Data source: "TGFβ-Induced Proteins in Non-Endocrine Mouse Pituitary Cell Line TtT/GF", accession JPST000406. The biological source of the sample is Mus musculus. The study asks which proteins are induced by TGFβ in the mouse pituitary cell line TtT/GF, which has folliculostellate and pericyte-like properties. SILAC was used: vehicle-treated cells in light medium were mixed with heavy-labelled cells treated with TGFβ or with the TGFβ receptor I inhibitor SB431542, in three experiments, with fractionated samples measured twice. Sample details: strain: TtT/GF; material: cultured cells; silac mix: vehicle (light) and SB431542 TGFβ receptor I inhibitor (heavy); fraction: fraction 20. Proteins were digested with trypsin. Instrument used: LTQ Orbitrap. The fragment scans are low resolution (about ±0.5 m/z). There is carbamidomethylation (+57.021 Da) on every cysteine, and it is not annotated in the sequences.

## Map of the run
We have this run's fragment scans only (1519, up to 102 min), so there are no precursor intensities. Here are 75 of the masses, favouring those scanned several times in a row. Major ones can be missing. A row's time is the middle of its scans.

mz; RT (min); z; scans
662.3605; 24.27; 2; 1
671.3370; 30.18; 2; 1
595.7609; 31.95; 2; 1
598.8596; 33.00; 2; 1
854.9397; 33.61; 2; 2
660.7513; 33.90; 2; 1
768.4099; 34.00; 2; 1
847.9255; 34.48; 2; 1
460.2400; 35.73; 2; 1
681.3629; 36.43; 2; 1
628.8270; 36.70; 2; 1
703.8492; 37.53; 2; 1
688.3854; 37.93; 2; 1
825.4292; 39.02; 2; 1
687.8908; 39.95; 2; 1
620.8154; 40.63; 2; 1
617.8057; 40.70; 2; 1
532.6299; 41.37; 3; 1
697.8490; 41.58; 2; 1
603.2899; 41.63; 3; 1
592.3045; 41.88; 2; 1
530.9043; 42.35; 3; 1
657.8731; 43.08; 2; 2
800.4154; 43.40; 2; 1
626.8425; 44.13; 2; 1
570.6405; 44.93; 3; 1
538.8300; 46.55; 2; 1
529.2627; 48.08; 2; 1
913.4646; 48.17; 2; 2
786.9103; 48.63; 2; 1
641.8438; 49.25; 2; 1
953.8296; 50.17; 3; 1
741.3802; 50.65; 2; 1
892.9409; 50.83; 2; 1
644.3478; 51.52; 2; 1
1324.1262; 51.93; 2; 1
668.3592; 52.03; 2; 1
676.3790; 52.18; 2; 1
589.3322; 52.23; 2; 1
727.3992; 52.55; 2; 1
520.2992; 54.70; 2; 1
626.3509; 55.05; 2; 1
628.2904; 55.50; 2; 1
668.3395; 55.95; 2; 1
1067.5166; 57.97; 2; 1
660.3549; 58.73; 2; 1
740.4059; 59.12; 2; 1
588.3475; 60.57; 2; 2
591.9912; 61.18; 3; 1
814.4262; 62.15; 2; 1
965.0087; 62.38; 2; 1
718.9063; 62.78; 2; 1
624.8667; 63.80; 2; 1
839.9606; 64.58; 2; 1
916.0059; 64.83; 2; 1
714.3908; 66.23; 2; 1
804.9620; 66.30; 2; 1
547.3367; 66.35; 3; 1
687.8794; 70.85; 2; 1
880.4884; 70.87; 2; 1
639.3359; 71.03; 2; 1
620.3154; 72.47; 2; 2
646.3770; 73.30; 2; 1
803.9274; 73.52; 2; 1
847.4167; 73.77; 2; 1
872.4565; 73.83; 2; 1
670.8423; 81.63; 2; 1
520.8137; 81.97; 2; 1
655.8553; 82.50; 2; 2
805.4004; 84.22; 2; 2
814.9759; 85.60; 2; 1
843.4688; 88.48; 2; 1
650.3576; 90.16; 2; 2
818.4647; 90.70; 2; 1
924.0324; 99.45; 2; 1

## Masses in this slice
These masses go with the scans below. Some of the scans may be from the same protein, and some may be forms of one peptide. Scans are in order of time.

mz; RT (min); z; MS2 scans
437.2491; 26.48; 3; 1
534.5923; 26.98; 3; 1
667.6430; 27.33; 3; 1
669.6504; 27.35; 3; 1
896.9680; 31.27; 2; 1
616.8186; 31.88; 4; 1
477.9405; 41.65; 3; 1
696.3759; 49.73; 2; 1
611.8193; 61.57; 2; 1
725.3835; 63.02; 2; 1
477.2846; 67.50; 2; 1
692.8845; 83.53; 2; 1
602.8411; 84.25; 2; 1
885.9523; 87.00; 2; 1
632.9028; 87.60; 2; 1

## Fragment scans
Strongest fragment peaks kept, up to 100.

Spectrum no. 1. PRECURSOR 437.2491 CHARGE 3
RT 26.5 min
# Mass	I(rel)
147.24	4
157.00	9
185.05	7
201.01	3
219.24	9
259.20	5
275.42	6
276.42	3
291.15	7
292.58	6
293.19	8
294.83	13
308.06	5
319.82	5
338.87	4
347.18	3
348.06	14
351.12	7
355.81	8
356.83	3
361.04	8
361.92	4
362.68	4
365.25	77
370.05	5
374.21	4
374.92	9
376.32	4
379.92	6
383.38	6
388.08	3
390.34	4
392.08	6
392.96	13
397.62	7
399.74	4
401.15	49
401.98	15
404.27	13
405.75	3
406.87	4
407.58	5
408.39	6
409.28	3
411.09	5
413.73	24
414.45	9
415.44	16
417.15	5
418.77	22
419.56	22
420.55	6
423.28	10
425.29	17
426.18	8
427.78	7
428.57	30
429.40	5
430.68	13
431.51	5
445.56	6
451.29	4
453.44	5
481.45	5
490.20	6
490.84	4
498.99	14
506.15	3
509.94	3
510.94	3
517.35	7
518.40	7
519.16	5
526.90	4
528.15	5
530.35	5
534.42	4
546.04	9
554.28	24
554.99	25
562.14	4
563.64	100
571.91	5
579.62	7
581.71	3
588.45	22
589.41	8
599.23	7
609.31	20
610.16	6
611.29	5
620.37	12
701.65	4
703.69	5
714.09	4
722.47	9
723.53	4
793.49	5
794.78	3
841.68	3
Peak identities:
185.05 → b(2)
294.83 → y(5)^2+
404.27 → y(3)
413.73 → y(11)^3+
423.28 → a(4)
430.68 → y(8)^2+
451.29 → b(4)
498.99 → y(9)^2+
517.35 → y(4)
563.64 → y(10)^2+
588.45 → y(5)
589.41 → y(5) isotope
609.31 → b(6)
610.16 → b(6) isotope
722.47 → b(7)
723.53 → b(7) isotope
793.49 → b(8)
Rank 1: ALEHSALAINHK(+6.02) - 99%
From: CTP synthase 1 (Ctps1, P70698) (or a close relative)

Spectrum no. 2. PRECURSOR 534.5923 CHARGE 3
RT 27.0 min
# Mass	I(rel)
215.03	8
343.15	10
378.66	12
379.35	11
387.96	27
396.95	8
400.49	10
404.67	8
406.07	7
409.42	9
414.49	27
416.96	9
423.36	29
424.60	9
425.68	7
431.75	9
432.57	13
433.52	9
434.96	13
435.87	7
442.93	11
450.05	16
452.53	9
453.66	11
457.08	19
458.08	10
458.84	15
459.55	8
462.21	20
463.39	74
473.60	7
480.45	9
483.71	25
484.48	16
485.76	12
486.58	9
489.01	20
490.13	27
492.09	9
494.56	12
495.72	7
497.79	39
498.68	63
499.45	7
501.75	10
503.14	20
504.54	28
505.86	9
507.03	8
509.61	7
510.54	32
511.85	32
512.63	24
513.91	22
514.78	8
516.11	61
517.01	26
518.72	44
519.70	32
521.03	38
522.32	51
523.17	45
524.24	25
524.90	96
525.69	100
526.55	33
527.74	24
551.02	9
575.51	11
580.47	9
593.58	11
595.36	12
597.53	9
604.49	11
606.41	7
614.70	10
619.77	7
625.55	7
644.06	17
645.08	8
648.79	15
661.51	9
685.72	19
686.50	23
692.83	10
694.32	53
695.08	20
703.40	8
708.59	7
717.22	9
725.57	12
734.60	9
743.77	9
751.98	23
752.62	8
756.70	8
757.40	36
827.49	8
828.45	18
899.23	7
Peak identities:
215.03 → b(2)
387.96 → b(7)^2+
423.36 → b(8)^2+
458.84 → b(9)^2+
463.39 → y(12)^3+
518.72 → y(9)^2+
575.51 → y(10)^2+
604.49 → b(11)^2+
644.06 → y(11)^2+
661.51 → b(12)^2+
694.32 → y(12)^2+
703.40 → b(6)
725.57 → b(13)^2+
751.98 → y(13)^2+
757.40 → y(6)
828.45 → y(7)
899.23 → y(8)
Rank 1: VDTHIHAAACMNQK(+6.02) - 99%
From: AMP deaminase 1 (Ampd1, Q3V1D3) (or a close relative)

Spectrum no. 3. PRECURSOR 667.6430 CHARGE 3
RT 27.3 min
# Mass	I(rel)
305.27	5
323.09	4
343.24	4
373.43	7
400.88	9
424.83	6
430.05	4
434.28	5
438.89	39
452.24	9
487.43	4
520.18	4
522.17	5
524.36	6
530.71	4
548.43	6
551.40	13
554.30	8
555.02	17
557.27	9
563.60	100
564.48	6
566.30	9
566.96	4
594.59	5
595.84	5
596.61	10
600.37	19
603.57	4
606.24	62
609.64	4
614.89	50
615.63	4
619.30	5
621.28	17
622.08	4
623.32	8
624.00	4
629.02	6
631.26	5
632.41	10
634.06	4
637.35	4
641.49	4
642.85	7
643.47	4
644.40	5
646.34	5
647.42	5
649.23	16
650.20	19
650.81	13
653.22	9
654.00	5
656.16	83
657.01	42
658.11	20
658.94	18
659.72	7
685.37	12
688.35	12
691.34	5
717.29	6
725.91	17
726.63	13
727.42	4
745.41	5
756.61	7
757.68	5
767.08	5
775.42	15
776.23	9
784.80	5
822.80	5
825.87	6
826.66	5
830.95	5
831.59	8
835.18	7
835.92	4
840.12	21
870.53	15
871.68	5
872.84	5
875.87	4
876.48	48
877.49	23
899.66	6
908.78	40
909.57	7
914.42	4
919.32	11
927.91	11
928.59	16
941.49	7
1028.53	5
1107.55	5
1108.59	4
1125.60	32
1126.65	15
Peak identities:
305.27 → b(3)-H2O
323.09 → b(3)
438.89 → b(8)^2+ or y(12)^3+
452.24 → b(4)
548.43 → y(4)
551.40 → b(5)
557.27 → b(16)^3+ or b(11)-H2O^2+
563.60 → y(10)^2+
566.30 → b(11)^2+
606.24 → y(16)^3+
685.37 → y(5)
688.35 → b(6)
725.91 → y(13)^2+
745.41 → b(7)
756.61 → y(6)
775.42 → y(14)^2+ or b(15)-H2O^2+
840.12 → y(15)^2+
870.53 → y(7)
871.68 → y(7) isotope
876.48 → b(8)
877.49 → b(8) isotope
908.78 → y(16)^2+
927.91 → b(17)^2+
941.49 → y(8)
1028.53 → y(9)
1125.60 → y(10)
1126.65 → y(10) isotope
Rank 1: GQHEVHGMPSANAHNTWK - 99%
From: Stromal cell-derived factor 2-like protein 1 (Sdf2l1, Q9ESP1)

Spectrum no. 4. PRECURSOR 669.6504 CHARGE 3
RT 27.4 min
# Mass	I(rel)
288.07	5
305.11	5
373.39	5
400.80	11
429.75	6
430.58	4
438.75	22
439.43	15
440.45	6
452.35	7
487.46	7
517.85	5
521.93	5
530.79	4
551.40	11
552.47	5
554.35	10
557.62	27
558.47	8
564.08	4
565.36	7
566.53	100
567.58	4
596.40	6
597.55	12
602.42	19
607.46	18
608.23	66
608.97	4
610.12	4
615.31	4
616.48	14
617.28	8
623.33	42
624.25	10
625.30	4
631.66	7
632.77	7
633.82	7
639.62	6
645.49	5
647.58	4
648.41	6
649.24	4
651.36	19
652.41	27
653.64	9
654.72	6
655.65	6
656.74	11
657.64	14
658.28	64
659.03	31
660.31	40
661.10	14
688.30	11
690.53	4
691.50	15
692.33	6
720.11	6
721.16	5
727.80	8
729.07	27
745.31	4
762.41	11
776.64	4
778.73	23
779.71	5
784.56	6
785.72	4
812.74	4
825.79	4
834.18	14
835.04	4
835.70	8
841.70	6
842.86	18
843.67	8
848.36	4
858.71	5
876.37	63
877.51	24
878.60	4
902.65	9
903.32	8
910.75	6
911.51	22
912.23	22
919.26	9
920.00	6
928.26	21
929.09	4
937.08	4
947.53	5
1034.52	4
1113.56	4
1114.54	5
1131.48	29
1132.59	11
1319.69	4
Compared with scan 3, this peptide measures about 6.02 Da heavier. Recurring here: that scan's b(4), b(6) and b(17)^2+. Shifted by that mass: scan 3's y(4) to 554.35, y(5) to 691.50, y(6) to 762.41, y(8) to 947.53, y(9) to 1034.52.
Peak identities:
305.11 → b(3)-H2O
438.75 → b(8)^2+ or y(7)^2+
452.35 → b(4)
530.79 → b(10)^2+
554.35 → y(4)
566.53 → y(10)^2+ or b(11)^2+
608.23 → y(16)^3+
623.33 → b(12)^2+
659.03 → b(13)^2+
660.31 → y(12)^2+
688.30 → b(6)
691.50 → y(5)
692.33 → y(5) isotope
727.80 → b(14)^2+
729.07 → y(13)^2+
762.41 → y(6)
778.73 → y(14)^2+
784.56 → b(15)^2+
842.86 → y(15)^2+
876.37 → y(7) or b(8)
902.65 → y(16)-H2O^2+
911.51 → y(16)^2+
928.26 → b(17)^2+
947.53 → y(8)
1034.52 → y(9)
1131.48 → b(11) or y(10)
1319.69 → y(12)
Rank 1: GQHEVHGMPSANAHNTWK(+6.02) - 99%
From: Stromal cell-derived factor 2-like protein 1 (Sdf2l1, Q9ESP1)

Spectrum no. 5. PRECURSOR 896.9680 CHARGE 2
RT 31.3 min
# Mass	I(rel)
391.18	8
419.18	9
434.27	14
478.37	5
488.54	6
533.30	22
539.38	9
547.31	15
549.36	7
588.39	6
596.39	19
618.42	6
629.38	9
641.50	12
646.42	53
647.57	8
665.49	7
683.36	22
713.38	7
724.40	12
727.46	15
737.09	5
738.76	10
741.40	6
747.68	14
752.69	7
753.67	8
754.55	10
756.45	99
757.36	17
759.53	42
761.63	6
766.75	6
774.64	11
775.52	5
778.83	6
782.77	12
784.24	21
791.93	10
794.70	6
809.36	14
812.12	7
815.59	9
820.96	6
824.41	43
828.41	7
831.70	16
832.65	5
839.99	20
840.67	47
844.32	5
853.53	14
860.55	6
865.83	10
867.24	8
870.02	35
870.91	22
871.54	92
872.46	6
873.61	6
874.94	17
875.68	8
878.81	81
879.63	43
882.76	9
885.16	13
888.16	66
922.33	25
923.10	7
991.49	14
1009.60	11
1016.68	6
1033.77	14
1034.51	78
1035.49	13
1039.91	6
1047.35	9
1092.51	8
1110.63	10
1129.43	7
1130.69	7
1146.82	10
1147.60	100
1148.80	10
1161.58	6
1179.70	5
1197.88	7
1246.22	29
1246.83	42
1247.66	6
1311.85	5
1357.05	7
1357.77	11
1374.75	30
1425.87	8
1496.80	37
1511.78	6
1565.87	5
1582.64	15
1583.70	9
Peak identities:
419.18 → b(4)
539.38 → y(6)
547.31 → b(5)
596.39 → y(7)
618.42 → a(6)
629.38 → b(6)-NH3
646.42 → b(6)
647.57 → b(6) isotope
683.36 → y(8)
741.40 → b(7)-H2O
756.45 → y(15)^2+
759.53 → b(7)
791.93 → y(16)^2+
820.96 → b(17)^2+
840.67 → y(17)^2+
871.54 → y(10)
872.46 → y(10) isotope
888.16 → precursor-H2O^2+
991.49 → b(9)-H2O
1009.60 → b(9)
1034.51 → y(11)
1035.49 → y(11) isotope
1110.63 → b(10)
1147.60 → y(12)
1148.80 → y(12) isotope
1179.70 → b(11)-H2O
1246.83 → y(13)
1247.66 → y(13) isotope
1311.85 → b(13)
1374.75 → y(14)
1425.87 → b(14)
1496.80 → b(15)
1511.78 → y(15)
Rank 1: IPAHQVLYSTSGGNASGK(+6.02) - 99%
From: Myoferlin (Myof, Q69ZN7)

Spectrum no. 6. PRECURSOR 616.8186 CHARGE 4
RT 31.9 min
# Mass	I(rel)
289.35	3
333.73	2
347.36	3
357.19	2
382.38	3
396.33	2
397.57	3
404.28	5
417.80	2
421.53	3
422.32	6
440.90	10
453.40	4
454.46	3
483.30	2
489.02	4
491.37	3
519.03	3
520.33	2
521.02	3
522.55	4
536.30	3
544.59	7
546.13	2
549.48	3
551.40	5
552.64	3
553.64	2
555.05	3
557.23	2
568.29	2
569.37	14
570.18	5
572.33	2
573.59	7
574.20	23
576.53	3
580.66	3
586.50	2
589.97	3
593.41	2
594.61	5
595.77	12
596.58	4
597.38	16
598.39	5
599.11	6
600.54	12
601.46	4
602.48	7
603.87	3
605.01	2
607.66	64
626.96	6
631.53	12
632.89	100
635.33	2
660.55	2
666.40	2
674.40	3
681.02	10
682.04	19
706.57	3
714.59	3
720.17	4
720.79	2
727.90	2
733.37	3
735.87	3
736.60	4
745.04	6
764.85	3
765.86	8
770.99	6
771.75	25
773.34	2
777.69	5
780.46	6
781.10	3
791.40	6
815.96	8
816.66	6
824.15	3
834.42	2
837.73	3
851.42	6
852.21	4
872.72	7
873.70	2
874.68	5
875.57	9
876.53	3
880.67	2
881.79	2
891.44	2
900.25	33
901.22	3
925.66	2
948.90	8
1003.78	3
Peak identities:
422.32 → b(4)
569.37 → b(5)
570.18 → b(5) isotope
595.77 → y(10)^2+
600.54 → y(17)^3+
631.53 → y(11)^2+
632.89 → y(18)^3+
666.40 → b(6)
681.02 → y(12)^2+
682.04 → y(19)^3+
791.40 → y(7)
834.42 → b(8)
900.25 → y(17)^2+
Rank 1: GDK(+6.02)DFPPAAAQVAHQK(+6.02)PHASMDK(+6.02) - 99%
From: Death-associated protein 1 (Dap, Q91XC8)

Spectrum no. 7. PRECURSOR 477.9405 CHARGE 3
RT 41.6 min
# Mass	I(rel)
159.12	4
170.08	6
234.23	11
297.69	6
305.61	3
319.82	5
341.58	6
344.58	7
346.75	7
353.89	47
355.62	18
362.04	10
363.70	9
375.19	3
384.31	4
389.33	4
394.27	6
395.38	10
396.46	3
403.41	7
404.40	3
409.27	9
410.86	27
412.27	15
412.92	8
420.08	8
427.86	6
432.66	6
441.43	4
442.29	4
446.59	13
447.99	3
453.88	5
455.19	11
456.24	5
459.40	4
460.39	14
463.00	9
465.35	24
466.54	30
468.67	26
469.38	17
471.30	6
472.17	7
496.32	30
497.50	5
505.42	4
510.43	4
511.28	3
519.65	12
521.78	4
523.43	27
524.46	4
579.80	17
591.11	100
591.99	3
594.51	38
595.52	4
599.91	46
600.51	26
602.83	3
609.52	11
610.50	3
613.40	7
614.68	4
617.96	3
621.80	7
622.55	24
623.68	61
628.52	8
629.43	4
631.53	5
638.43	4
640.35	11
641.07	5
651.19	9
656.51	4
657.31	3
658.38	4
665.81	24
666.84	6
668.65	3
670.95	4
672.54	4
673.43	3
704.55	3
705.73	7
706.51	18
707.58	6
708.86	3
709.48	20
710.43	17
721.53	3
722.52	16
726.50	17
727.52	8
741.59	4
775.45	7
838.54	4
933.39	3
Peak identities:
234.23 → b(2)
362.04 → y(7)^2+
394.27 → y(3)
410.86 → b(8)-H2O^2+
412.27 → y(8)^2+
460.39 → b(4)-H2O
523.43 → y(4)
524.46 → y(4) isotope
591.11 → y(11)-H2O^2+
594.51 → y(5)
595.52 → y(5) isotope
599.91 → y(11)^2+
609.52 → b(5)
610.50 → b(5) isotope
640.35 → b(12)^2+
722.52 → y(7)
838.54 → b(8)
Rank 1: VK(+6.02)PFMTGAAEQIK(+6.02) - 99%
From: Translationally-controlled tumor protein (Tpt1, P63028)

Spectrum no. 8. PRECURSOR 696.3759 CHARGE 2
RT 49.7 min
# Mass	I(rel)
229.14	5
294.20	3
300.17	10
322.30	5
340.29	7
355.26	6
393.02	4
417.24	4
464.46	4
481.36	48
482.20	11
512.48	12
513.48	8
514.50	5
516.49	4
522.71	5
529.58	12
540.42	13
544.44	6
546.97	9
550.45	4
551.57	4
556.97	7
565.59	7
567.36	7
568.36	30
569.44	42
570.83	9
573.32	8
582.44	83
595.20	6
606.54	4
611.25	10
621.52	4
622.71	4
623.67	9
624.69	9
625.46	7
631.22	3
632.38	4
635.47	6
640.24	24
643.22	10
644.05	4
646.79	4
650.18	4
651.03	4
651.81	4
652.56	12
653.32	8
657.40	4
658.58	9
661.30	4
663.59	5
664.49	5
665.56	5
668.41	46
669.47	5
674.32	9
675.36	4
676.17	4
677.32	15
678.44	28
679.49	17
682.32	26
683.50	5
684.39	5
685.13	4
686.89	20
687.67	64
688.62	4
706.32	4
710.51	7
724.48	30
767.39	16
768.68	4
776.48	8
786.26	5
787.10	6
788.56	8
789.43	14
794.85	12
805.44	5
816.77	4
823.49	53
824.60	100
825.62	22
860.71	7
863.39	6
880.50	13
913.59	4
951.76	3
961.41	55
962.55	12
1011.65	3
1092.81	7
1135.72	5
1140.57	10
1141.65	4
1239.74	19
Peak identities:
229.14 → b(2)
300.17 → b(3)
481.36 → y(9)^2+
512.48 → y(4)
540.42 → a(5)
546.97 → y(10)^2+
568.36 → b(5)
569.44 → y(5)
570.83 → b(11)^2+
582.44 → y(11)^2+
640.24 → y(12)^2+
668.41 → y(6)
669.47 → y(6) isotope
687.67 → precursor-H2O^2+
724.48 → b(7)
805.44 → b(8)-H2O
823.49 → b(8)
824.60 → y(8)
825.62 → y(8) isotope
880.50 → b(9)
1140.57 → b(11)
1141.65 → b(11) isotope
1239.74 → b(12)
Rank 1: IDAMHGVVGPYVK(+6.02) - 99%
From: Phosphoglucomutase-1 (Pgm1, Q9D0F9)

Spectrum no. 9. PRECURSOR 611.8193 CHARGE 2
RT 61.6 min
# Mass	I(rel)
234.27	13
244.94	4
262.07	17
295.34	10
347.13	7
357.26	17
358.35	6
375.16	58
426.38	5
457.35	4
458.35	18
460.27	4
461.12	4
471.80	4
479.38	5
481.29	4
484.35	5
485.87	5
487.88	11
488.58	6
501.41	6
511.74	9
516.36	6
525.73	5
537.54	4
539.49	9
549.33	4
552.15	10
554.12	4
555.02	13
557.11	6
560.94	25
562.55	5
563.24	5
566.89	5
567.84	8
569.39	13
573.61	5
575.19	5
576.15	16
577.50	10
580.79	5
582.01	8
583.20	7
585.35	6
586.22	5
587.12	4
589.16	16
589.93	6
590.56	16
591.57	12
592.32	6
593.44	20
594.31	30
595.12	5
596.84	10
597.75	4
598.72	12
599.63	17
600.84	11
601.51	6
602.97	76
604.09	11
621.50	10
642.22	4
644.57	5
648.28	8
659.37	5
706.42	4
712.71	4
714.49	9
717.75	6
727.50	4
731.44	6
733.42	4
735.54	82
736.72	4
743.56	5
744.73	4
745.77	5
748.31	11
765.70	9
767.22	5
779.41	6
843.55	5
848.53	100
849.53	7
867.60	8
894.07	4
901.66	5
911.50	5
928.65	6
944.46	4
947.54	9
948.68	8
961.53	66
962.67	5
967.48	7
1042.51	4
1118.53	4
Peak identities:
234.27 → a(2)
262.07 → b(2)
295.34 → y(2)
347.13 → a(3)
357.26 → b(3)-H2O
375.16 → b(3)
458.35 → y(3)
555.02 → y(8)^2+
585.35 → b(5)-NH3
602.97 → precursor-H2O^2+
621.50 → y(4)
735.54 → y(5)
736.72 → y(5) isotope
748.31 → b(6)-NH3
848.53 → y(6)
849.53 → y(6) isotope
911.50 → b(7)-NH3
944.46 → y(7)-NH3
961.53 → y(7)
962.67 → y(7) isotope
1042.51 → b(8)
Rank 1: NFLINYYNR(+6.02) - 99%
From: Sorting nexin-5 (Snx5, Q9D8U8)

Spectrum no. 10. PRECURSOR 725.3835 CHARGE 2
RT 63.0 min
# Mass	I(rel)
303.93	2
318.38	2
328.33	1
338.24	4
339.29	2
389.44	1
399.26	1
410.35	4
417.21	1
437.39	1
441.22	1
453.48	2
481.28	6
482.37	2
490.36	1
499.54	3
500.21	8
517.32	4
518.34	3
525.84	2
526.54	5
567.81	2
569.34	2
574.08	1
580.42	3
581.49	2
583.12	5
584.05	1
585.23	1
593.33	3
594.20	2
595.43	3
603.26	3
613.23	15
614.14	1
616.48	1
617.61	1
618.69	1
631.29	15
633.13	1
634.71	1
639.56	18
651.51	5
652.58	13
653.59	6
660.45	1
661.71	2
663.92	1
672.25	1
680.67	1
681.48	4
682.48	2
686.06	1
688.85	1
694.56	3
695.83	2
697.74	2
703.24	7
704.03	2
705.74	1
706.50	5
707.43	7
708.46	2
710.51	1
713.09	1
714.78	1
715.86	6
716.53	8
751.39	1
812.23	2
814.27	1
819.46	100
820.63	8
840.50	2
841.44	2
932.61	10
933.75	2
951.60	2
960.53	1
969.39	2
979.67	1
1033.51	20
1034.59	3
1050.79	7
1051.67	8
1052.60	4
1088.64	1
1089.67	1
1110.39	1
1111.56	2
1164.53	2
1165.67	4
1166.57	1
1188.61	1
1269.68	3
Peak identities:
410.35 → y(7)^2+
481.28 → y(3)
482.37 → y(3) isotope
500.21 → b(5)-H2O
517.32 → y(9)^2+
613.23 → b(6)-H2O
614.14 → b(6)-H2O isotope
631.29 → b(6)
639.56 → y(11)^2+
651.51 → y(5)
716.53 → precursor-H2O^2+
819.46 → y(7)
820.63 → y(7) isotope
932.61 → y(8)
933.75 → y(8) isotope
1033.51 → y(9)
1034.59 → y(9) isotope
1269.68 → b(12)
Rank 1: GDMITLPAGIYHR(+6.02) - 99%
From: Acireductone dioxygenase (Adi1, Q99JT9)

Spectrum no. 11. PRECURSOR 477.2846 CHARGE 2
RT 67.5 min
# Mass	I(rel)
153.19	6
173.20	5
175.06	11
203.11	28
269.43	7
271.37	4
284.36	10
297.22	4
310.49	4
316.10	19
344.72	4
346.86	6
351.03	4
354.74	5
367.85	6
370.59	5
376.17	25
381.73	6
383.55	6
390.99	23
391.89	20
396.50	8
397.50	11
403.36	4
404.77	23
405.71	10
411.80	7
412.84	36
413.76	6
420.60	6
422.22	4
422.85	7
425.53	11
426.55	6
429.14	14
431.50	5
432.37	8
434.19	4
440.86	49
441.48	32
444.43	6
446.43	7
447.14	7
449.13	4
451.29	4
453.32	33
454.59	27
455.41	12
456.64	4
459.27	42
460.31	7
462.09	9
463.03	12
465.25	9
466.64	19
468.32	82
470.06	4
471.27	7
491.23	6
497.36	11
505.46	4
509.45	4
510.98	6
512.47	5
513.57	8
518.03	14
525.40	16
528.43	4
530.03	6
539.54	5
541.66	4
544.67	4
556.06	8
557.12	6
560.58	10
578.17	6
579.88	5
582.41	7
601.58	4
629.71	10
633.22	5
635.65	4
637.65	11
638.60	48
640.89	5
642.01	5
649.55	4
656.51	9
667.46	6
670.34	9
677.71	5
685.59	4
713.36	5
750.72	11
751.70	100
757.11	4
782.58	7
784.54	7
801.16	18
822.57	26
Peak identities:
153.19 → y(1)
175.06 → a(2)
203.11 → b(2)
284.36 → y(2)
316.10 → b(3)
397.50 → y(3)
429.14 → b(4)
468.32 → precursor-H2O^2+
525.40 → y(4)
638.60 → y(5)
670.34 → b(6)
751.70 → y(6)
784.54 → b(7)-NH3
822.57 → y(7)
Rank 1: MAILQIMK(+6.02) - 99%
From: Transcription intermediary factor 1-beta (Trim28, Q62318)

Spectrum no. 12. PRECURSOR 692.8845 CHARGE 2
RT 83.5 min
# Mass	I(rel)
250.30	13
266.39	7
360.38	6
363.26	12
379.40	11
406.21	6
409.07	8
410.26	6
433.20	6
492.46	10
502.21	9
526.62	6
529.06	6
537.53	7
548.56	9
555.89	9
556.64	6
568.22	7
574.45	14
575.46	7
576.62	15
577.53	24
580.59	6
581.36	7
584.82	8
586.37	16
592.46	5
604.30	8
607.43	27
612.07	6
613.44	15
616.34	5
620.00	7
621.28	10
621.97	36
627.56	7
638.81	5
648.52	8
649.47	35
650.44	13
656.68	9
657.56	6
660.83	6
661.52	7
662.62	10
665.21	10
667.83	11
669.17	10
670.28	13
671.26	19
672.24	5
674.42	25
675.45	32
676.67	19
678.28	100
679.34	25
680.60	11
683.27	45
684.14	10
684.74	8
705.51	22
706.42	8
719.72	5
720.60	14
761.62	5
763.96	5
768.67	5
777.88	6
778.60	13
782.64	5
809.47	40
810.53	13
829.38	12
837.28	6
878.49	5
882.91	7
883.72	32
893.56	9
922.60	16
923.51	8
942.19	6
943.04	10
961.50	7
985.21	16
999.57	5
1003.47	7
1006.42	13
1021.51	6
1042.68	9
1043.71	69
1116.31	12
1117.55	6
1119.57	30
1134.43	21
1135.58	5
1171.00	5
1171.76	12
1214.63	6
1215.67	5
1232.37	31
Peak identities:
266.39 → y(2)
379.40 → y(3)
492.46 → y(4)
502.21 → b(5)
586.37 → y(9)^2+
607.43 → y(5)
621.97 → y(10)^2+
665.21 → b(6)
720.60 → y(6)
778.60 → b(7)
883.72 → y(7)
893.56 → b(8)
1006.42 → b(9)
1043.71 → y(8)
1119.57 → b(10)
1171.76 → y(9)
1214.63 → b(11)-H2O
Rank 1: AAAQCYIDLIIK(+6.02) - 99%
From: Coatomer subunit beta (Copb1, Q9JIF7)

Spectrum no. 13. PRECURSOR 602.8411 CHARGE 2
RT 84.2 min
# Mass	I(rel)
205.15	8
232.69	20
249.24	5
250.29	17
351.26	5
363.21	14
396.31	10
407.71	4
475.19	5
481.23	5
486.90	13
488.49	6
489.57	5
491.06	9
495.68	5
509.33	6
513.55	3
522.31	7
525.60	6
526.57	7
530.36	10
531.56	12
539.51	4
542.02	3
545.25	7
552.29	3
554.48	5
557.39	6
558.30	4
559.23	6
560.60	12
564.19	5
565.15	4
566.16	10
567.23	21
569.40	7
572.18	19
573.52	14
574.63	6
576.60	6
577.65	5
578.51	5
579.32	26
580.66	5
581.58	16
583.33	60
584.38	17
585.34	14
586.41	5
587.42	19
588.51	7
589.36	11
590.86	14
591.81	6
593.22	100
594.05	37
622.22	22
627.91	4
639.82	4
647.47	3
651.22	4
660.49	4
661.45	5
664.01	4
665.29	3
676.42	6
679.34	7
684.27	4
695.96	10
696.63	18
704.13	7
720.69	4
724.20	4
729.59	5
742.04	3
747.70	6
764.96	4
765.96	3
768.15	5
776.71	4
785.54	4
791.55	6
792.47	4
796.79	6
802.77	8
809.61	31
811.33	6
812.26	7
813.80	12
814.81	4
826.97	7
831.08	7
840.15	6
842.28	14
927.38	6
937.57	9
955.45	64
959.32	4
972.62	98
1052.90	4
Peak identities:
205.15 → a(2)
250.29 → y(2)
363.21 → y(3)
396.31 → b(3)
481.23 → a(4)
486.90 → y(8)^2+
491.06 → b(4)-H2O
583.33 → y(5)
584.38 → y(5) isotope
622.22 → b(5)
696.63 → y(6)
809.61 → y(7)
842.28 → b(7)
937.57 → b(8)-H2O
955.45 → b(8)
972.62 → y(8)
Rank 1: TMYLLGYIPK(+6.02) - 99%
From: Coatomer subunit beta' (Copb2, O55029)

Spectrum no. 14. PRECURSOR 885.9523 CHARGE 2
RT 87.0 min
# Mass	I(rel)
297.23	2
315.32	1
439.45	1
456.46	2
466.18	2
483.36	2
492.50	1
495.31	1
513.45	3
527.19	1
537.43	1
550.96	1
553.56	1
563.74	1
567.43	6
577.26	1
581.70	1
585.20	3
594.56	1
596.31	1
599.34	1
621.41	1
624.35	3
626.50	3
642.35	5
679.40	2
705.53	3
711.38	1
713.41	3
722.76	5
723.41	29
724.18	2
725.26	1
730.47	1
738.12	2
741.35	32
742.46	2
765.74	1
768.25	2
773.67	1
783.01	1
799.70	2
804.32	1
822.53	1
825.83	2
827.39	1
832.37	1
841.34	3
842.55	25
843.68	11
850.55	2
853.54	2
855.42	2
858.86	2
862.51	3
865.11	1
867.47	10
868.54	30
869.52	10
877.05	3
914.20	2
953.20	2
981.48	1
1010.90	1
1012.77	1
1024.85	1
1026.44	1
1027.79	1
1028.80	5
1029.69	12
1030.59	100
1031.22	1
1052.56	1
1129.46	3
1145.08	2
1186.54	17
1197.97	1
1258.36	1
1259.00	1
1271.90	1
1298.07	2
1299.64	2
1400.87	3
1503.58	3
Peak identities:
456.46 → y(4)
513.45 → y(5)
567.43 → b(6)-H2O
585.20 → b(6)
624.35 → b(7)-H2O
626.50 → y(6)
642.35 → b(7)
713.41 → a(8)
723.41 → b(8)-H2O
741.35 → b(8)
742.46 → b(8) isotope
877.05 → precursor-H2O^2+
1030.59 → y(9)
1129.46 → y(10)
1186.54 → y(11)
1299.64 → y(12)
1400.87 → y(13)
1503.58 → b(15)
Rank 1: AAVETLGVPCFLGGMSR(+6.02) - 99%
From: 2-hydroxyacyl-CoA lyase 2 (Ilvbl, Q8BU33)

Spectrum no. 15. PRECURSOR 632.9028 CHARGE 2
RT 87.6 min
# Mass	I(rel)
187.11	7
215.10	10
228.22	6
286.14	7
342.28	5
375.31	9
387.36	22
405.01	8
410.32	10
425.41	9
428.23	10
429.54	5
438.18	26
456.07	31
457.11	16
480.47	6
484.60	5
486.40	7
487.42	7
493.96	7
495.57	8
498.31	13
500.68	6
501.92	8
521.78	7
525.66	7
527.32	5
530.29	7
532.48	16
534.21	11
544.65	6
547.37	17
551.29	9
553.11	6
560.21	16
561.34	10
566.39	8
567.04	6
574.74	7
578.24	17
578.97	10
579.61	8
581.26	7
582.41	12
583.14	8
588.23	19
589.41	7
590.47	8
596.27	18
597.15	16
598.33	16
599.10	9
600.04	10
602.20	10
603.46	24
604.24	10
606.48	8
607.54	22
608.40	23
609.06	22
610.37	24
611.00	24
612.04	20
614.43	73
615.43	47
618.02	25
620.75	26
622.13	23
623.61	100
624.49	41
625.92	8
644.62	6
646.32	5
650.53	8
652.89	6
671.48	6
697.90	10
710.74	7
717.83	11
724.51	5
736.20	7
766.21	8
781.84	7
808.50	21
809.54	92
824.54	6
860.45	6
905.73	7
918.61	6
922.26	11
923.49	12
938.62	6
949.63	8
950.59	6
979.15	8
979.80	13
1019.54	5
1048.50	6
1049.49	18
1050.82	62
Peak identities:
187.11 → a(2)
215.10 → b(2)
286.14 → b(3)
387.36 → y(3)
438.18 → b(5)-H2O
456.07 → b(5)
486.40 → y(4)
582.41 → y(5)-NH3 or y(11)^2+
623.61 → precursor-H2O^2+
809.54 → y(7)
905.73 → y(8)-NH3
949.63 → b(10)
950.59 → b(10) isotope
979.80 → y(9)
1050.82 → y(10)
Rank 1: TLAGLPLLVAYK(+6.02) - 99%
From: Eukaryotic translation initiation factor 5B (Eif5b, Q05D44)

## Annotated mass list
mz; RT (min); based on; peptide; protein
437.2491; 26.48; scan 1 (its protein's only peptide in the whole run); ALEHSALAINHK(+6.02); Ctps1 (or a close relative) (rests on one peptide)
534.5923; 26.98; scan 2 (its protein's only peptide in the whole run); VDTHIHAAACMNQK(+6.02); Ampd1 (or a close relative) (rests on one peptide)
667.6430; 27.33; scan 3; GQHEVHGMPSANAHNTWK; Sdf2l1
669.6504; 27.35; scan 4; GQHEVHGMPSANAHNTWK(+6.02); Sdf2l1
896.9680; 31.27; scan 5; IPAHQVLYSTSGGNASGK(+6.02); Myof
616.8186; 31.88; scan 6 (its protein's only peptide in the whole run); GDK(+6.02)DFPPAAAQVAHQK(+6.02)PHASMDK(+6.02); Dap (rests on one peptide)
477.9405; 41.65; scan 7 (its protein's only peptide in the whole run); VK(+6.02)PFMTGAAEQIK(+6.02); Tpt1 (rests on one peptide)
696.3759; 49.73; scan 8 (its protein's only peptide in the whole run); IDAMHGVVGPYVK(+6.02); Pgm1 (rests on one peptide)
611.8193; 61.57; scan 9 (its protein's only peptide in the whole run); NFLINYYNR(+6.02); Snx5 (rests on one peptide)
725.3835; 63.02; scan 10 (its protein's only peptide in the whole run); GDMITLPAGIYHR(+6.02); Adi1 (rests on one peptide)
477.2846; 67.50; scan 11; MAILQIMK(+6.02); Trim28
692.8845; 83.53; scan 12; AAAQCYIDLIIK(+6.02); Copb1
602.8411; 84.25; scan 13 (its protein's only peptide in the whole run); TMYLLGYIPK(+6.02); Copb2 (rests on one peptide)
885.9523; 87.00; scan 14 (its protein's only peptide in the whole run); AAVETLGVPCFLGGMSR(+6.02); Ilvbl (rests on one peptide)
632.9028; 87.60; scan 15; TLAGLPLLVAYK(+6.02); Eif5b